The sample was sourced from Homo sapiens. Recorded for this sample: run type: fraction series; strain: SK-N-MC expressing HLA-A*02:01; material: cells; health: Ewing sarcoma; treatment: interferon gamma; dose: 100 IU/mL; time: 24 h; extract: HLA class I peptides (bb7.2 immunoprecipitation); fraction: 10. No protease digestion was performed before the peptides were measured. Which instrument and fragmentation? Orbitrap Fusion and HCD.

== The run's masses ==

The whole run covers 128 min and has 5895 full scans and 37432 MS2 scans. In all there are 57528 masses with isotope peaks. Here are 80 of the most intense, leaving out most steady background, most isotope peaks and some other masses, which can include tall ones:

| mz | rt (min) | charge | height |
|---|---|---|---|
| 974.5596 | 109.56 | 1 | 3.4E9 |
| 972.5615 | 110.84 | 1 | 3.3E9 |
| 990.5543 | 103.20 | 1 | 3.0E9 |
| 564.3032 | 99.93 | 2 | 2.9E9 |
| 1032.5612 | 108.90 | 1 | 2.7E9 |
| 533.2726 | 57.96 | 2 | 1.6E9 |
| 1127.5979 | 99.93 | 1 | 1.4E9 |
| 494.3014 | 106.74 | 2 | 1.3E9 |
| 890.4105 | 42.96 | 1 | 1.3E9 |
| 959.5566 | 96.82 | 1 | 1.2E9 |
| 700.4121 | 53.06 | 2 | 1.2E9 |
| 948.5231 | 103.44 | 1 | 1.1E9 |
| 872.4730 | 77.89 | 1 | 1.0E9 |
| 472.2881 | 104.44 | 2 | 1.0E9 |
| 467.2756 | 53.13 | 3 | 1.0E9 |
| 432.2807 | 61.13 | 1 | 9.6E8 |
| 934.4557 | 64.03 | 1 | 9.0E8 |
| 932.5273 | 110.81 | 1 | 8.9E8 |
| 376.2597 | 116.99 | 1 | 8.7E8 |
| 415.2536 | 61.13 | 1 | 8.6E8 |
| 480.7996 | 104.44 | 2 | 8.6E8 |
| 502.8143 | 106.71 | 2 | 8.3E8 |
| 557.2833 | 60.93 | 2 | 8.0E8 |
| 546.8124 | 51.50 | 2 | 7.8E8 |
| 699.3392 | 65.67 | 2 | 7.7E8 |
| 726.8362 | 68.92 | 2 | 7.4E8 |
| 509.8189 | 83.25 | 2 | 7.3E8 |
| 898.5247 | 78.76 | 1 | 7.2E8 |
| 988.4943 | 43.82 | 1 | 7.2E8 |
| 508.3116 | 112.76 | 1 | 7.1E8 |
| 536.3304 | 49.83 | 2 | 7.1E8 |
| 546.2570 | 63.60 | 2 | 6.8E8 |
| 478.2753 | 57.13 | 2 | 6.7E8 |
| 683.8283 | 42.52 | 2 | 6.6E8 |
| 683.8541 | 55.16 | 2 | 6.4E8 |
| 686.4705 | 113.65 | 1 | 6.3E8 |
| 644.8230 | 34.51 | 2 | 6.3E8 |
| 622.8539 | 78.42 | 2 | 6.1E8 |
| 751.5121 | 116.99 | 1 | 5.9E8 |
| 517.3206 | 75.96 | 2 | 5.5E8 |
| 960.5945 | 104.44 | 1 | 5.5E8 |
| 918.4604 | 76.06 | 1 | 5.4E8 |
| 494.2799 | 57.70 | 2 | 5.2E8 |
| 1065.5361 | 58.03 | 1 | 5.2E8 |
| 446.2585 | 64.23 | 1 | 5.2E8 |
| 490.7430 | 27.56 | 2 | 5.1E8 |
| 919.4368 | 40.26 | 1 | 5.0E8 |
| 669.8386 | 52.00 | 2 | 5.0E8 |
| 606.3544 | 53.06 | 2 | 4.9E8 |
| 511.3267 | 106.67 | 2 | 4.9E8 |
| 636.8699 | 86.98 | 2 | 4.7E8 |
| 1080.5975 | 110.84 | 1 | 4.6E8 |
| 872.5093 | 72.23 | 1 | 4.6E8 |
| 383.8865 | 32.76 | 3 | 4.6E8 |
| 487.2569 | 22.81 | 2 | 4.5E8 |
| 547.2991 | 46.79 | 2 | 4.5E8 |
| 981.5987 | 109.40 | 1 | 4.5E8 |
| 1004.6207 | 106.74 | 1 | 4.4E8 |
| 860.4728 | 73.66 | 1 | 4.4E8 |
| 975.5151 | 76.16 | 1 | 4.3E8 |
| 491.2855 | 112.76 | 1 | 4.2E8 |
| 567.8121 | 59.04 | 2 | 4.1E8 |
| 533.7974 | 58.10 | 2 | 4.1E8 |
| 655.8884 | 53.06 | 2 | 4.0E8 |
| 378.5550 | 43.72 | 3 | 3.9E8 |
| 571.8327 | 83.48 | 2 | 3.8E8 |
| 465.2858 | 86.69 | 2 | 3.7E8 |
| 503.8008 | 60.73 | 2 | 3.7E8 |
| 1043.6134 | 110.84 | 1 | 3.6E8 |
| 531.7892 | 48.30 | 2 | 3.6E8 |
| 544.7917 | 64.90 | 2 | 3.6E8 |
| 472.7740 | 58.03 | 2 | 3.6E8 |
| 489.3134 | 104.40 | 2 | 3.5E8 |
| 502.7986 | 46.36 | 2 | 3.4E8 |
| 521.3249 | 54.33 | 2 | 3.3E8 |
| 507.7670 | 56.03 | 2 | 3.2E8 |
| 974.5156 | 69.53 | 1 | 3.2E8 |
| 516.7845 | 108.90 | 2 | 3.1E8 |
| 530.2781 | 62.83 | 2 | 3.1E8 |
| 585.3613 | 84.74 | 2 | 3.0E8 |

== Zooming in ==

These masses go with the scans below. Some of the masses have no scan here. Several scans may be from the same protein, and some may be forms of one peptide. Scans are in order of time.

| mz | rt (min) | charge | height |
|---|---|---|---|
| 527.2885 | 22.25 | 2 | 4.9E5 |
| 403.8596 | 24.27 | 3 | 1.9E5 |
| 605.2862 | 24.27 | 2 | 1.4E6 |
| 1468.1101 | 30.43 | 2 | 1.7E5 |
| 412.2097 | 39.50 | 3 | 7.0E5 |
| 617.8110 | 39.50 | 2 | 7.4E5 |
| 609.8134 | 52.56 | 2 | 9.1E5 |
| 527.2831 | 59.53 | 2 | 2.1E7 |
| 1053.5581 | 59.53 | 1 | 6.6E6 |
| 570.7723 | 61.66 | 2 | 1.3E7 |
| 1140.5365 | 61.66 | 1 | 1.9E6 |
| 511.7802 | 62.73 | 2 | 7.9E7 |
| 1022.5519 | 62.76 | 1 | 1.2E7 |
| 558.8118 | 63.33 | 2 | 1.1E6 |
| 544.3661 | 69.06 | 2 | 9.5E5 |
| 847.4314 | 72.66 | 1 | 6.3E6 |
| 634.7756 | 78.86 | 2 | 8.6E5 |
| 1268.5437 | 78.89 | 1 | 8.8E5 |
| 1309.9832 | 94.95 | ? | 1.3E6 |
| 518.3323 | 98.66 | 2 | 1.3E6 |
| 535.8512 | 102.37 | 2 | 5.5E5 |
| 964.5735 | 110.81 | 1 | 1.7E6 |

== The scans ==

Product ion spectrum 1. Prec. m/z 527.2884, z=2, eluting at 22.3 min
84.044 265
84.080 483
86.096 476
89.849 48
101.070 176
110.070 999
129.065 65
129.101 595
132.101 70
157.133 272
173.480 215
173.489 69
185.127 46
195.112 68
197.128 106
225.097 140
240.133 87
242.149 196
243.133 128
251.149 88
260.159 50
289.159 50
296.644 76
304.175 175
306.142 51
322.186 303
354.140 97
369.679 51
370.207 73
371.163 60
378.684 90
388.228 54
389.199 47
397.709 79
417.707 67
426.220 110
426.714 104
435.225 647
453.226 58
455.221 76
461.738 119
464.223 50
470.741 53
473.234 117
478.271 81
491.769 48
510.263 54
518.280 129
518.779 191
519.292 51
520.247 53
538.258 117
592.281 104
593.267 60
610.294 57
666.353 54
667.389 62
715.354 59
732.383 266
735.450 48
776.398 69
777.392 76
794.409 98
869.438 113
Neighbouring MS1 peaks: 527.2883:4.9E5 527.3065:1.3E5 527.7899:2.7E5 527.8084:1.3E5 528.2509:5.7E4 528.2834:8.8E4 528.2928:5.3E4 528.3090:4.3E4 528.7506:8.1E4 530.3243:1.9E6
Plausible peptides:
1. ALHSEKQQI - 0.99
Peak assignments: imm(H) 110.070 | y7(2+) 435.225 | imm(K-17) 84.080 | imm(L/I) 86.096 | b3 322.186 | a2 157.133 | y6 732.383 | imm(E-18) 84.044 | y2-18 242.149 | imm(Q) 101.070 | b3-18 304.175 | internal HS 225.097 | prec-18(2+) 518.280 | y2-17 243.133 | b8(2+) 461.738 | internal SEKQ 473.234 | b5 538.258 | y7 869.438 | y7-18(2+) 426.220 | y7-17(2+) 426.714 | b7 794.409 | internal HSE 354.140 | internal LH 251.149 | b7(2+) 397.709 | y3-18 370.207 | y1 132.101 | b7-18 776.398 | y6-17 715.354 | b8-17(2+) 453.226 | b6 666.353 | a5 510.263 | b5-18 520.247 | y2 260.159 | y8(2+) 491.769 | b7-17(2+) 389.199 | b2 185.127

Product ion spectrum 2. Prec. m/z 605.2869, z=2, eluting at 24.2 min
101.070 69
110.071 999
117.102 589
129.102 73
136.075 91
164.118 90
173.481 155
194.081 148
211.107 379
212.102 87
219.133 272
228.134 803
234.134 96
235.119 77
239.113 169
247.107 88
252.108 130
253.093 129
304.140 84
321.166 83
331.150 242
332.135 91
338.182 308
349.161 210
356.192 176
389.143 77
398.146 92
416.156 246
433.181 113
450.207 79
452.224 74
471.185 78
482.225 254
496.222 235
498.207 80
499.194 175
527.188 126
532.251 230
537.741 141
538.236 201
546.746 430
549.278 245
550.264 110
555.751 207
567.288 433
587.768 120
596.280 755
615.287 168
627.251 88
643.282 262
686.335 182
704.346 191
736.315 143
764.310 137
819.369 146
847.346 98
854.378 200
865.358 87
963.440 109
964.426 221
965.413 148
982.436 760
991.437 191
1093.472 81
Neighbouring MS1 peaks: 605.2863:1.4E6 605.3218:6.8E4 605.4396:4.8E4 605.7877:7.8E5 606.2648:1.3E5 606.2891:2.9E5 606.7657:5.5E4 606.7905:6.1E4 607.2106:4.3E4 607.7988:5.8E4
Plausible peptides:
1. VQYDHPNHTV - 0.99
Peak assignments: imm(H) 110.071 | b2 228.134 | y8 982.436 | prec-18(2+) 596.280 | y5 567.288 | b9(2+) 546.746 | b2-17 211.107 | y3-18 338.182 | y2 219.133 | b5 643.282 | internal YDH 416.156 | y5-18 549.278 | b8(2+) 496.222 | y8-18 964.426 | internal HPN 349.161 | y9(2+) 555.751 | b9-17(2+) 538.236 | b7 854.378 | y6 704.346 | b8 991.437 | y6-18 686.335 | y3 356.192 | internal HT 239.113 | a5 615.287 | y8-17 965.413 | y7 819.369 | b9-18(2+) 537.741 | internal NH 252.108 | internal DH 253.093 | y5-17 550.264 | a8 963.440 | imm(Y) 136.075 | internal PN 212.102 | y9-17 1093.472 | internal PNHT 450.207 | internal HP 235.119 | y4-18 452.224 | imm(Q) 101.070

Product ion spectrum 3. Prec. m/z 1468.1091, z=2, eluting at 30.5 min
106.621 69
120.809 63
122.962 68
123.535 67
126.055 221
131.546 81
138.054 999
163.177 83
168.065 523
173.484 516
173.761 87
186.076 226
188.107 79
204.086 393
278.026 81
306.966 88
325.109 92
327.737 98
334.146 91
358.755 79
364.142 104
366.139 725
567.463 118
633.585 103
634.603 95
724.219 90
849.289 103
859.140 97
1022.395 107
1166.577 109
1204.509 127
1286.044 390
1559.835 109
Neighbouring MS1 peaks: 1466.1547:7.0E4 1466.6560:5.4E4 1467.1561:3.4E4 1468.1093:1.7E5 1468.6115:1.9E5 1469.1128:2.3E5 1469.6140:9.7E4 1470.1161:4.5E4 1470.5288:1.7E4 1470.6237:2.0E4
Plausible peptides: unidentified

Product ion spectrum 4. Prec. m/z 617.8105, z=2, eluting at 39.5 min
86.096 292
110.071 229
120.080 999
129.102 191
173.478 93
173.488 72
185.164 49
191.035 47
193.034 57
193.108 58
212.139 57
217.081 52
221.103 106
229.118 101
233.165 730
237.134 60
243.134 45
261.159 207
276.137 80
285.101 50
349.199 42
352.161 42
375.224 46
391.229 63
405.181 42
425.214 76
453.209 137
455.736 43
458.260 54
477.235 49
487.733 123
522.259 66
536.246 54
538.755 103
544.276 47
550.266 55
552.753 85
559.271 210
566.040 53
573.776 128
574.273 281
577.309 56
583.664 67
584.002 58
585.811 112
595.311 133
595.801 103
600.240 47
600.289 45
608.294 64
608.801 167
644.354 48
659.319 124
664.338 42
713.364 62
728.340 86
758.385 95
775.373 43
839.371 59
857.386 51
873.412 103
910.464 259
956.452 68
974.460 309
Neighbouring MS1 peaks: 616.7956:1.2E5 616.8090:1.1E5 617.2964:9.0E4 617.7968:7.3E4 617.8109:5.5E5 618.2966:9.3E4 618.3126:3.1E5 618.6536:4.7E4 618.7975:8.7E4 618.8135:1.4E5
Plausible peptides:
1. FLTDVHM(+15.99)KEV - 0.99
Peak assignments: imm(F) 120.080 | a2 233.165 | y8 974.460 | imm(L/I) 86.096 | y8-64 910.464 | imm(H) 110.071 | b9(2+) 559.271 | b2 261.159 | prec-18(2+) 608.801 | internal TDVH 453.209 | y5 659.319 | y8(2+) 487.733 | prec-64(2+) 585.811 | y7 873.412 | y2-18 229.118 | y6 758.385 | internal M(+15.99)K 276.137 | y8-18 956.452 | y4 522.259 | b6 713.364 | internal VH 237.134 | b9-18(2+) 550.266 | y4-64 458.260 | internal TD 217.081 | internal HM(+15.99) 285.101 | b4 477.235 | y9(2+) 544.276 | y3 375.224 | y8-64(2+) 455.736 | internal DVH 352.161 | internal M(+15.99)KE 405.181

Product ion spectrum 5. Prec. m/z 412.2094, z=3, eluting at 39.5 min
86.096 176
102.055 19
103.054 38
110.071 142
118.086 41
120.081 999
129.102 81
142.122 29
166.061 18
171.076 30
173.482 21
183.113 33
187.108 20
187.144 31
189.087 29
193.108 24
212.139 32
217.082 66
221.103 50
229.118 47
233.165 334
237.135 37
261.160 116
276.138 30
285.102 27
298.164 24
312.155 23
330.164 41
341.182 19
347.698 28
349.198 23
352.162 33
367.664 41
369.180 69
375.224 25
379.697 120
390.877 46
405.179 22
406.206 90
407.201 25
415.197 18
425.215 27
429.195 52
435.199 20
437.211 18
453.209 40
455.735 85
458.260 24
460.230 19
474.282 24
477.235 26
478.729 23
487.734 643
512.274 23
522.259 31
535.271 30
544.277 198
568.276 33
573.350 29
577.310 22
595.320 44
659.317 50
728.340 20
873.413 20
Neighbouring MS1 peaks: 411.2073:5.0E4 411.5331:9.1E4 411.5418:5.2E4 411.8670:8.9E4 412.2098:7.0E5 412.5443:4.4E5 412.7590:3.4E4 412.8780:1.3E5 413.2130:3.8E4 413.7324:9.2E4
Same neutral mass as scan 4, in a different charge state and at about the same time. The peaks in common include scan 4's b2, b4, y3, y4, y5, y7, y8(2+) and y9(2+).
Plausible peptides:
1. FLTDVHM(+15.99)KEV - 0.99
Peak assignments: imm(F) 120.081 | y8(2+) 487.734 | a2 233.165 | y9(2+) 544.277 | imm(L/I) 86.096 | imm(H) 110.071 | y6(2+) 379.697 | b2 261.160 | prec-18(3+) 406.206 | y8-64(2+) 455.735 | internal TD 217.082 | y5 659.317 | y2-18 229.118 | prec-64(3+) 390.877 | y5-64 595.320 | y5(2+) 330.164 | y1 118.086 | internal TDVH 453.209 | internal VH 237.135 | internal DVH 352.162 | y4 522.259 | y9-18(2+) 535.271 | internal M(+15.99)K 276.138 | internal TD-28 189.087 | y6-64(2+) 347.698 | internal HM(+15.99) 285.102 | b4 477.235 | y3 375.224 | y5-64(2+) 298.164 | y4-64 458.260 | y9-64(2+) 512.274 | y8-18(2+) 478.729 | internal M(+15.99)KE 405.179 | y7 873.413 | imm(E) 102.055 | y7(2+) 437.211

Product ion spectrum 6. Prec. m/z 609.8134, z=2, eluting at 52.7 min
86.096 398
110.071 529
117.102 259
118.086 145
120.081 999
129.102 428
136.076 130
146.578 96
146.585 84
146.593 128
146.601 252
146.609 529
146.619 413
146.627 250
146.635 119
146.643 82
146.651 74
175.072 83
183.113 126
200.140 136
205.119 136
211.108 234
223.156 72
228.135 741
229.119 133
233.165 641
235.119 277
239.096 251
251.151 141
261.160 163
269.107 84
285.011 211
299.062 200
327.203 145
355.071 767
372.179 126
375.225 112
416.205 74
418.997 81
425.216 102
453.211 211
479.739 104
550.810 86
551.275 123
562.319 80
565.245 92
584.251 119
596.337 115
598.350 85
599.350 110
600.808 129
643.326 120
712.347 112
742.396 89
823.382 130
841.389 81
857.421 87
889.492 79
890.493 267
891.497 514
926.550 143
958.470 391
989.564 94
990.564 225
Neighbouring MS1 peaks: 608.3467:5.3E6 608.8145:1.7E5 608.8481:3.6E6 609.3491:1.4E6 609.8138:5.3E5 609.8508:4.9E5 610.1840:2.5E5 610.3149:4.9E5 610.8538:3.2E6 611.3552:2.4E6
Compared with scan 5, this peptide measures about 15.99 Da lighter. Recurring here: that scan's b2, y1 and y3. Shifted by that mass, divided by the ion's charge: that scan's y5 to 643.326, y7 to 857.421, y8(2+) to 479.739.
Plausible peptides:
1. FLTDVHMKEV - 0.99
Peak assignments: imm(F) 120.081 | a2 233.165 | imm(H) 110.071 | imm(L/I) 86.096 | y8 958.470 | internal TDVH 453.211 | b2 261.160 | y1 118.086 | y2-18 229.119 | prec-18(2+) 600.808 | b9(2+) 551.275 | y5 643.326 | y3 375.225 | y8(2+) 479.739 | y6 742.396 | y7 857.421

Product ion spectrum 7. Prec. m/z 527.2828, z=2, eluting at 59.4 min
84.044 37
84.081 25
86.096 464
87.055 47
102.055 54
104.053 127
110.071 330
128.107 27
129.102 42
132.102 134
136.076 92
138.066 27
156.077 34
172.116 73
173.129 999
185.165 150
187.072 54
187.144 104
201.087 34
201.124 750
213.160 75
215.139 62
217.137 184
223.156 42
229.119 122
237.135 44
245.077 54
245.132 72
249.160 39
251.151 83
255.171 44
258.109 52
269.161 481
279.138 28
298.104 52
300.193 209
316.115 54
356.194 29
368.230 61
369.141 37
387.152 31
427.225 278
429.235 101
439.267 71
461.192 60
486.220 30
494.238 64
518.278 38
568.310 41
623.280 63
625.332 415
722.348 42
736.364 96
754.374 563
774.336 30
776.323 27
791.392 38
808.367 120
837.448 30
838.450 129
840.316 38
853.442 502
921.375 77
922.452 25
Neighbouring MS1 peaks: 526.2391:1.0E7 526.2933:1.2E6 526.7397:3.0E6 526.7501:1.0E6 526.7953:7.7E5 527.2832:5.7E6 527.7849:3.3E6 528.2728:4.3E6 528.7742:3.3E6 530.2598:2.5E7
Plausible peptides:
1. SLVEGEAVHL - 0.99
Peak assignments: a2 173.129 | b2 201.124 | y7 754.374 | y8 853.442 | y2 269.161 | imm(L/I) 86.096 | y6 625.332 | imm(H) 110.071 | y8(2+) 427.225 | b3 300.193 | internal LV-28 185.165 | y1 132.102 | internal VE 229.119 | b4 429.235 | y7-18 736.364 | y2-18 251.151 | internal LV 213.160 | y4 439.267 | y3 368.230 | imm(E) 102.055 | internal EG 187.072 | internal EGE 316.115 | internal GEA 258.109 | internal EGE-18 298.104 | internal VH 237.135 | y5 568.310 | prec-18(2+) 518.278 | imm(E-18) 84.044 | internal EA 201.087 | internal EGEA 387.152

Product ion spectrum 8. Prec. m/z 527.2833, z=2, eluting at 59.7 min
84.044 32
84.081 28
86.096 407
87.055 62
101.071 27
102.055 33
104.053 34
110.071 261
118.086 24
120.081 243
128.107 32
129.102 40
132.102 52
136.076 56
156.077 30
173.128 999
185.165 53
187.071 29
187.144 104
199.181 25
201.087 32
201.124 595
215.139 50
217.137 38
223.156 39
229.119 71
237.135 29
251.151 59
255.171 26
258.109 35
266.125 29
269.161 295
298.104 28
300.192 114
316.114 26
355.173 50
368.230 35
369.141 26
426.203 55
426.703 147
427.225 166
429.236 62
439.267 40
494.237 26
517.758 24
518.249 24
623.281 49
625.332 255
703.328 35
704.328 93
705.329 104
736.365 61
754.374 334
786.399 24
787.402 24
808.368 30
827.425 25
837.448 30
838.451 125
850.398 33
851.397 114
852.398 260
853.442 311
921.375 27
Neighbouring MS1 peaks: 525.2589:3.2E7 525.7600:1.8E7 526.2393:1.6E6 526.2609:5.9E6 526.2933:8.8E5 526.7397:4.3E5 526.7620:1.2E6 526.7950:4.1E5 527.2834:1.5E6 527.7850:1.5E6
Same precursor as scan 7 and at about the same time. Recurring here: scan 7's y1, y2, y3, y4, y6, y7, y8 and y8(2+).
Plausible peptides:
1. SLVEGEAVHL - 0.99
Peak assignments: a2 173.128 | b2 201.124 | imm(L/I) 86.096 | y7 754.374 | y8 853.442 | y2 269.161 | imm(H) 110.071 | y6 625.332 | y8(2+) 427.225 | b3 300.192 | internal VE 229.119 | b4 429.236 | y7-18 736.365 | y2-18 251.151 | y1 132.102 | y4 439.267 | internal GEA 258.109 | y3 368.230 | imm(E) 102.055 | imm(E-18) 84.044 | internal EA 201.087 | internal VH 237.135 | internal EG 187.071 | internal EGE-18 298.104 | internal EGE 316.114

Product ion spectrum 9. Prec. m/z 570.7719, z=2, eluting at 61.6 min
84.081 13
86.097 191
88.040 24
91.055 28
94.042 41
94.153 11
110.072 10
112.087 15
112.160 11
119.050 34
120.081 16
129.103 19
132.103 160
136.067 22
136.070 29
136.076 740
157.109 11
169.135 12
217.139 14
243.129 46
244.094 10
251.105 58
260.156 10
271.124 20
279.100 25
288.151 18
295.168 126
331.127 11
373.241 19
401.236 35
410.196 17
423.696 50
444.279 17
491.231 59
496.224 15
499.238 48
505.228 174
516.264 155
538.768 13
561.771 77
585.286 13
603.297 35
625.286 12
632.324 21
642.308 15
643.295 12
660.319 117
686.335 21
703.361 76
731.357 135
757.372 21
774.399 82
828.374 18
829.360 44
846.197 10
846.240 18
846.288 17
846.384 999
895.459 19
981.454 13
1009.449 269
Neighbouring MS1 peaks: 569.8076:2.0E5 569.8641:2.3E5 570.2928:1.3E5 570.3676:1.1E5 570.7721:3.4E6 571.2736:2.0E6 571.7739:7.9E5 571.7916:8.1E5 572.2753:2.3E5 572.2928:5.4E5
Plausible peptides:
1. RMLDSGADYL - 0.99
Peak assignments: b8 846.384 | imm(Y) 136.076 | b9 1009.449 | imm(L/I) 86.097 | b9(2+) 505.228 | y1 132.103 | b4 516.264 | b7 731.357 | y2 295.168 | b6 660.319 | prec-18(2+) 561.771 | a7 703.361 | internal DY-28 251.105 | b8(2+) 423.696 | b4-17 499.238 | b8-17 829.360 | b3 401.236 | b5 603.297 | internal DY 279.100 | imm(D) 88.040 | a6 632.324 | b2-17 271.124 | a3 373.241 | b8-18 828.374 | b2 288.151 | y3 410.196 | imm(R-17) 112.087 | b6-18 642.308 | b9-18(2+) 496.224 | b5-18 585.286 | a9 981.454 | y6 625.286 | b6-17 643.295 | internal DSGA 331.127 | internal GAD 244.094 | a2 260.156

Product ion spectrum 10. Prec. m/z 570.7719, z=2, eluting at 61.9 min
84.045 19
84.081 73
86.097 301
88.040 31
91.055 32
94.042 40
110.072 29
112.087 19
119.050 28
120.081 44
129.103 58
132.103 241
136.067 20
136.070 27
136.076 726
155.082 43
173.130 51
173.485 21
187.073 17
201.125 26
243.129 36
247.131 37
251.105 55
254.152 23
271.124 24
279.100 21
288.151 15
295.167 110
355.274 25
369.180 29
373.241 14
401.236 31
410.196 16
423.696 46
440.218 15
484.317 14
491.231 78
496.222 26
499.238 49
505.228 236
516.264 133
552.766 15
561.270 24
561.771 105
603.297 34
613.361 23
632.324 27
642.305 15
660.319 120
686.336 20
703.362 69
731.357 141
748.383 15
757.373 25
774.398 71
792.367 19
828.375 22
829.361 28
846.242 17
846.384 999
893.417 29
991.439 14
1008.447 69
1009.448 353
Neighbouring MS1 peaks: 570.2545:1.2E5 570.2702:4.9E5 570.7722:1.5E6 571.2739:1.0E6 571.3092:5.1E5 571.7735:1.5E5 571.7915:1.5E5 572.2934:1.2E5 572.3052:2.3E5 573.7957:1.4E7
Same precursor as scan 9 and at about the same time. The peaks in common include that scan's b7, b8, b8(2+), b9, b9(2+), y1, y2 and y3.
Plausible peptides:
1. RMLDSGADYL - 0.99
Peak assignments: b8 846.384 | imm(Y) 136.076 | b9 1009.448 | imm(L/I) 86.097 | y1 132.103 | b9(2+) 505.228 | b7 731.357 | b4 516.264 | b6 660.319 | y2 295.167 | prec-18(2+) 561.771 | a7 703.362 | internal DY-28 251.105 | b4-17 499.238 | b8(2+) 423.696 | b5 603.297 | b3 401.236 | imm(D) 88.040 | b8-17 829.361 | a6 632.324 | b9-18(2+) 496.222 | b2-17 271.124 | b8-18 828.375 | internal DY 279.100 | imm(R-17) 112.087 | internal AD 187.073 | y3 410.196 | b2 288.151 | b6-18 642.305 | b9-18 991.439 | a3 373.241

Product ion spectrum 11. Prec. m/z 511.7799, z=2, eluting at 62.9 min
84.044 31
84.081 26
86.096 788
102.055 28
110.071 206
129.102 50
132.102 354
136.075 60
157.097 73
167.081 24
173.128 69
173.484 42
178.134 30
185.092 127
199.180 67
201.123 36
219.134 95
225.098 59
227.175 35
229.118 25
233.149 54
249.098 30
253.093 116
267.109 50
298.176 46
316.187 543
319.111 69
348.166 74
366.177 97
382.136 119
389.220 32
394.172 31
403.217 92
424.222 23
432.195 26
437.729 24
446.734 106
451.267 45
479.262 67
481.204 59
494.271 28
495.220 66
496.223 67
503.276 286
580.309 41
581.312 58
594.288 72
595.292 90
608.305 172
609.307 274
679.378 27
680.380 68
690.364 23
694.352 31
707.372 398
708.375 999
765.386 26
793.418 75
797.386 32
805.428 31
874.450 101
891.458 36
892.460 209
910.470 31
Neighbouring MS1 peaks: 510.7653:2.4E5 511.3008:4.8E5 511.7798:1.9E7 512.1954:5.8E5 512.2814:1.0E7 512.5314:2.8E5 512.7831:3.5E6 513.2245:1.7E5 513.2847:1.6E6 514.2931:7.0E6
Plausible peptides:
1. ILDHEVPSL - 0.99
Peak assignments: imm(L/I) 86.096 | y3 316.187 | b6 707.372 | y1 132.102 | imm(H) 110.071 | b5 608.305 | internal PS 185.092 | internal DHE 382.136 | internal DH 253.093 | internal LDH 366.177 | y2 219.134 | internal PS-28 157.097 | a2 199.180 | b4 479.262 | internal LDHE 495.220 | internal DH-28 225.098 | internal DHEV 481.204 | internal HE 267.109 | y3-18 298.176 | a4 451.267 | a5 580.309 | b8 891.458 | y2-18 201.123 | b2 227.175 | imm(E-18) 84.044 | internal HE-18 249.098 | imm(E) 102.055 | a6 679.378 | internal LD 229.118 | internal PS-18 167.081

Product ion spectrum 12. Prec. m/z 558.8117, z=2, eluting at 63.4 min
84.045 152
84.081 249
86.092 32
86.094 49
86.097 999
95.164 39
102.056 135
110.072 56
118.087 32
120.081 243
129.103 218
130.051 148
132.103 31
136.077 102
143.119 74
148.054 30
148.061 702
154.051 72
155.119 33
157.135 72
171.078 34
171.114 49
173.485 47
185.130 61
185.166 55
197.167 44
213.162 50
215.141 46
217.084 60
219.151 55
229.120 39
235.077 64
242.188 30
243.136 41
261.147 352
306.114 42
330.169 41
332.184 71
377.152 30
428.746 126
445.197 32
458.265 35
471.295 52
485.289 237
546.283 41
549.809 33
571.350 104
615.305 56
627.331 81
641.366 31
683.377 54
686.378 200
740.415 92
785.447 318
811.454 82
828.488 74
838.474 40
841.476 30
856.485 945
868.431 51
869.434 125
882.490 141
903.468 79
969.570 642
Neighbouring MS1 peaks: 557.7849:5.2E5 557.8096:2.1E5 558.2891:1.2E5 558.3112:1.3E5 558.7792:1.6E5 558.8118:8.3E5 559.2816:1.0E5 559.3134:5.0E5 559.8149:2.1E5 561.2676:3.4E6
Plausible peptides:
1. KLSEIDVALE - 0.99
Peak assignments: imm(L/I) 86.097 | b8 856.485 | y1 148.061 | b9 969.570 | y2 261.147 | b7 785.447 | imm(K-17) 84.081 | b9(2+) 485.289 | b6 686.378 | imm(E-18) 84.045 | y1-18 130.051 | imm(E) 102.056 | b8(2+) 428.746 | b5 571.350 | internal VA-28 143.119 | a8 828.488 | internal AL-28 157.135 | y3 332.184 | internal AL 185.130 | internal SE 217.084 | internal VA 171.114 | y5 546.283 | y2-18 243.136 | internal LSE 330.169 | b8-18 838.474 | internal ID 229.120 | b4 458.265 | prec-18(2+) 549.809 | internal SEID 445.197 | b2 242.188

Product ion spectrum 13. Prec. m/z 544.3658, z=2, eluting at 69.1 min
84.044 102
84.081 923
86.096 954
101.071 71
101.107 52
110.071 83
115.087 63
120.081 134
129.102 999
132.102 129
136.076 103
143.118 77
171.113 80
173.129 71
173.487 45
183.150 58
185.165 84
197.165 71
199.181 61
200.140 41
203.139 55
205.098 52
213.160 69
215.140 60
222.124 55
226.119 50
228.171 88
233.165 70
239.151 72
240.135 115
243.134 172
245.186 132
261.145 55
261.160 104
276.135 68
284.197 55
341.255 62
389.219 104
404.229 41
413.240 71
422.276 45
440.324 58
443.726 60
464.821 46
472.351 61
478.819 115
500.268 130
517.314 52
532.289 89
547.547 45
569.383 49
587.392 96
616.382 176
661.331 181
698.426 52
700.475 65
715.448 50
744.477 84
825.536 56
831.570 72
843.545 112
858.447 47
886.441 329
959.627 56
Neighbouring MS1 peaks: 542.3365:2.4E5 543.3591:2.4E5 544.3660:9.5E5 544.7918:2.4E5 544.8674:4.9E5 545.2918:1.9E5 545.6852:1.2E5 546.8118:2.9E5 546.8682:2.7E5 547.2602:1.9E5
Plausible peptides:
1. KQFLVKVLI - 0.99
Peak assignments: imm(L/I) 86.096 | imm(K-17) 84.081 | b5 616.382 | imm(F) 120.081 | y2 245.186 | y1 132.102 | b8(2+) 478.819 | b2-17 240.135 | b7 843.545 | internal QFL 389.219 | imm(Q-17) 84.044 | b6 744.477 | y7 831.570 | b2-18 239.151 | imm(Q) 101.071 | internal LVK 341.255 | y4 472.351 | internal LVKV 440.324 | b7-18 825.536 | y8 959.627 | b4 517.314 | a1 101.107 | b7(2+) 422.276 | b3 404.229

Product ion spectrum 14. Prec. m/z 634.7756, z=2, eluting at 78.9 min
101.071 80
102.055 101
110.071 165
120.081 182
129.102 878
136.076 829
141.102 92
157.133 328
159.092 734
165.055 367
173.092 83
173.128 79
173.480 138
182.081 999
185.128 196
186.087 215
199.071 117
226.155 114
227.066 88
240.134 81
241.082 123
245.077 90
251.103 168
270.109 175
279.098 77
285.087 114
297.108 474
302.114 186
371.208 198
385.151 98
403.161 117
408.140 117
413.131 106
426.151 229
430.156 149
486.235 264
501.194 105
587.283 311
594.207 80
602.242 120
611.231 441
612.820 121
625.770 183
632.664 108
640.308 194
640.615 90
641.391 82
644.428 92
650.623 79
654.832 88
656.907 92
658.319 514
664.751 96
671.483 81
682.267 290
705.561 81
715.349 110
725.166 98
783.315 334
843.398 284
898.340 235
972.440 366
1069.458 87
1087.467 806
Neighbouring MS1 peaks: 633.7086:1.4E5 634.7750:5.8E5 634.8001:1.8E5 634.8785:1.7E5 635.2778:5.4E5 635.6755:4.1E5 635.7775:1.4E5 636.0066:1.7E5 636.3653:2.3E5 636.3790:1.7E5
Plausible peptides:
1. ALWDTAGQEDY - 0.99
Peak assignments: y1 182.081 | imm(Y) 136.076 | b10 1087.467 | imm(W) 159.092 | b6 658.319 | y2 297.108 | y5 611.231 | b9 972.440 | y7 783.315 | a2 157.133 | b5 587.283 | y6 682.267 | b8 843.398 | b4 486.235 | y8 898.340 | y3 426.151 | internal GQ 186.087 | b3 371.208 | b2 185.128 | b6-18 640.308 | internal WD 302.114 | prec-18(2+) 625.770 | internal GQED 430.156 | y3-18 408.140 | internal WDT 403.161 | imm(E) 102.055 | internal WDT-18 385.151 | internal ED 245.077 | internal ED-18 227.066 | b10-18 1069.458 | internal TA 173.092 | imm(Q) 101.071 | y5-17 594.207 | y2-18 279.098

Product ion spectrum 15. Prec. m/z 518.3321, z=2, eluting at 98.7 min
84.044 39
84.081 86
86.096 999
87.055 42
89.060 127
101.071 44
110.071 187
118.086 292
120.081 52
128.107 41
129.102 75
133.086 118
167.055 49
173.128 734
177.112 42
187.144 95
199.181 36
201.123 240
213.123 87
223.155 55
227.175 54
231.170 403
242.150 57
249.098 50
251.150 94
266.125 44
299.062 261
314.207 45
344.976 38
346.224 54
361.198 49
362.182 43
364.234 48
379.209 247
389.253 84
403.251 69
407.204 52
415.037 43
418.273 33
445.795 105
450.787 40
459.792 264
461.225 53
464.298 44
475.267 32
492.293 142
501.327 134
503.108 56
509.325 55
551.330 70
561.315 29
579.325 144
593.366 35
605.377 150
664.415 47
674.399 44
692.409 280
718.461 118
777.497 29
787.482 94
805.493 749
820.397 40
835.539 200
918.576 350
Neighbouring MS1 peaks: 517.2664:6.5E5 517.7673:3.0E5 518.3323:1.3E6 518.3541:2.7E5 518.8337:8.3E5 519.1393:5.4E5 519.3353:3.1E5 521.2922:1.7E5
Plausible peptides:
1. LAHGLSLLLV - 0.55
2. SILQHLLLV - 0.30
Peak assignments (first sequence): imm(L/I) 86.096 | b8 805.493 | internal LS-28 173.128 | y2 231.170 | b9 918.576 | y1 118.086 | b7 692.409 | b9(2+) 459.792 | b4 379.209 | internal LS 201.123 | imm(H) 110.071 | b6 579.325 | b5 492.293 | b8-18 787.482 | a6 551.330 | b8(2+) 403.251 | prec-18(2+) 509.325 | internal LL 227.175 | b4-18 361.198 | a7 664.415 | internal LSL 314.207 | a5 464.298 | b7-18 674.399 | internal AHG 266.125 | b9-18(2+) 450.787 | internal LL-28 199.181 | a8 777.497 | b6-18 561.315

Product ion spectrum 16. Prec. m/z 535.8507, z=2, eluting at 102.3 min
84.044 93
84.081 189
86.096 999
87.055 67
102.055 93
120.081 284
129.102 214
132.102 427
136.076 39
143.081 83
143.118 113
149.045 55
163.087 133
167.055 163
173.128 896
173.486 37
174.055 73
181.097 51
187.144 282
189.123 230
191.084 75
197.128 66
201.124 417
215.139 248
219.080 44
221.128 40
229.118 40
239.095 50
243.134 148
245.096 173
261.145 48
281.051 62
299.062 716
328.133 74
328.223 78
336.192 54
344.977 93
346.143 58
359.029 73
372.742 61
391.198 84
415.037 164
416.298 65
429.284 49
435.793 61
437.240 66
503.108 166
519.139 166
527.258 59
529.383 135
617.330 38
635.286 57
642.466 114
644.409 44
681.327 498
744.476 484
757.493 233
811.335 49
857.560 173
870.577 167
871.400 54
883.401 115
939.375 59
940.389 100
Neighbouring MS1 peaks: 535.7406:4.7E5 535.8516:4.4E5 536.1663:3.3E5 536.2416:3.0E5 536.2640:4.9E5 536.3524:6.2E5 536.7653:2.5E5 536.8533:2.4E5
Plausible peptides:
1. SLLDILKRL - 0.99
Peak assignments: imm(L/I) 86.096 | a2 173.128 | y1 132.102 | b2 201.124 | y6 757.493 | imm(K-17) 84.081 | y7 870.577 | y4 529.383 | y5 642.466 | y3 416.298 | y7(2+) 435.793

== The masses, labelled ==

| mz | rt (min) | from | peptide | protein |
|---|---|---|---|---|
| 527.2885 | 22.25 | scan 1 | ALHSEKQQI | DIAPH1 |
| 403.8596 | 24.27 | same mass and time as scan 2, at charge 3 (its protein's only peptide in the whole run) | VQYDHPNHTV | NOL12 (rests on one peptide) |
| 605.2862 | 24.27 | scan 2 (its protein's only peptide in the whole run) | VQYDHPNHTV | NOL12 (rests on one peptide) |
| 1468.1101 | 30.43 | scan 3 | unknown | - |
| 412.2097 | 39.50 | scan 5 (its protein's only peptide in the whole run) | FLTDVHM(+15.99)KEV | ASNSD1 (rests on one peptide) |
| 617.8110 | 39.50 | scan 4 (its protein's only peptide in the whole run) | FLTDVHM(+15.99)KEV | ASNSD1 (rests on one peptide) |
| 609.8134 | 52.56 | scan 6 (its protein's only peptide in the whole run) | FLTDVHMKEV | ASNSD1 (rests on one peptide) |
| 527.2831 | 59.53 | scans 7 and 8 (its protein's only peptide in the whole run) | SLVEGEAVHL | TFAP2B (or a close relative) (rests on one peptide) |
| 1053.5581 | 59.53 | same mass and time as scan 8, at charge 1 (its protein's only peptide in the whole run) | SLVEGEAVHL | TFAP2B (or a close relative) (rests on one peptide) |
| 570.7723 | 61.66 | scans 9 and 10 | RMLDSGADYL | RPE |
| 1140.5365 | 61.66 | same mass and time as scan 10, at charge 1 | RMLDSGADYL | RPE |
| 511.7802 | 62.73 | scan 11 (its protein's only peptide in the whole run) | ILDHEVPSL | FAAP20 (rests on one peptide) |
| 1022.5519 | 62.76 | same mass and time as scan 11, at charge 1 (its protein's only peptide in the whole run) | ILDHEVPSL | FAAP20 (rests on one peptide) |
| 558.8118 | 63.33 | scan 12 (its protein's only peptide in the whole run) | KLSEIDVALE | EFHD1 (rests on one peptide) |
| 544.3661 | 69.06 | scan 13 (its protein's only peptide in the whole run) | KQFLVKVLI | PPP2R5E (rests on one peptide) |
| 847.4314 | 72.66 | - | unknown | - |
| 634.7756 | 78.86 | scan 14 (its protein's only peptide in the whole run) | ALWDTAGQEDY | RHOA (or a close relative) (rests on one peptide) |
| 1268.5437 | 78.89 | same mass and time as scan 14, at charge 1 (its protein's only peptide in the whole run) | ALWDTAGQEDY | RHOA (or a close relative) (rests on one peptide) |
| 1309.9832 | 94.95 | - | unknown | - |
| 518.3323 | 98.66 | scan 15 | LAHGLSLLLV (uncertain) | - |
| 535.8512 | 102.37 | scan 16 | SLLDILKRL | DIAPH1 |
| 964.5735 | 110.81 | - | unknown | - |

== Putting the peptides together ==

- Scans 1 and 16: 2 peptides of Protein diaphanous homolog 1 (DIAPH1, O60610). These scans cover residues 190-198 and 522-530 of its 1272 residues.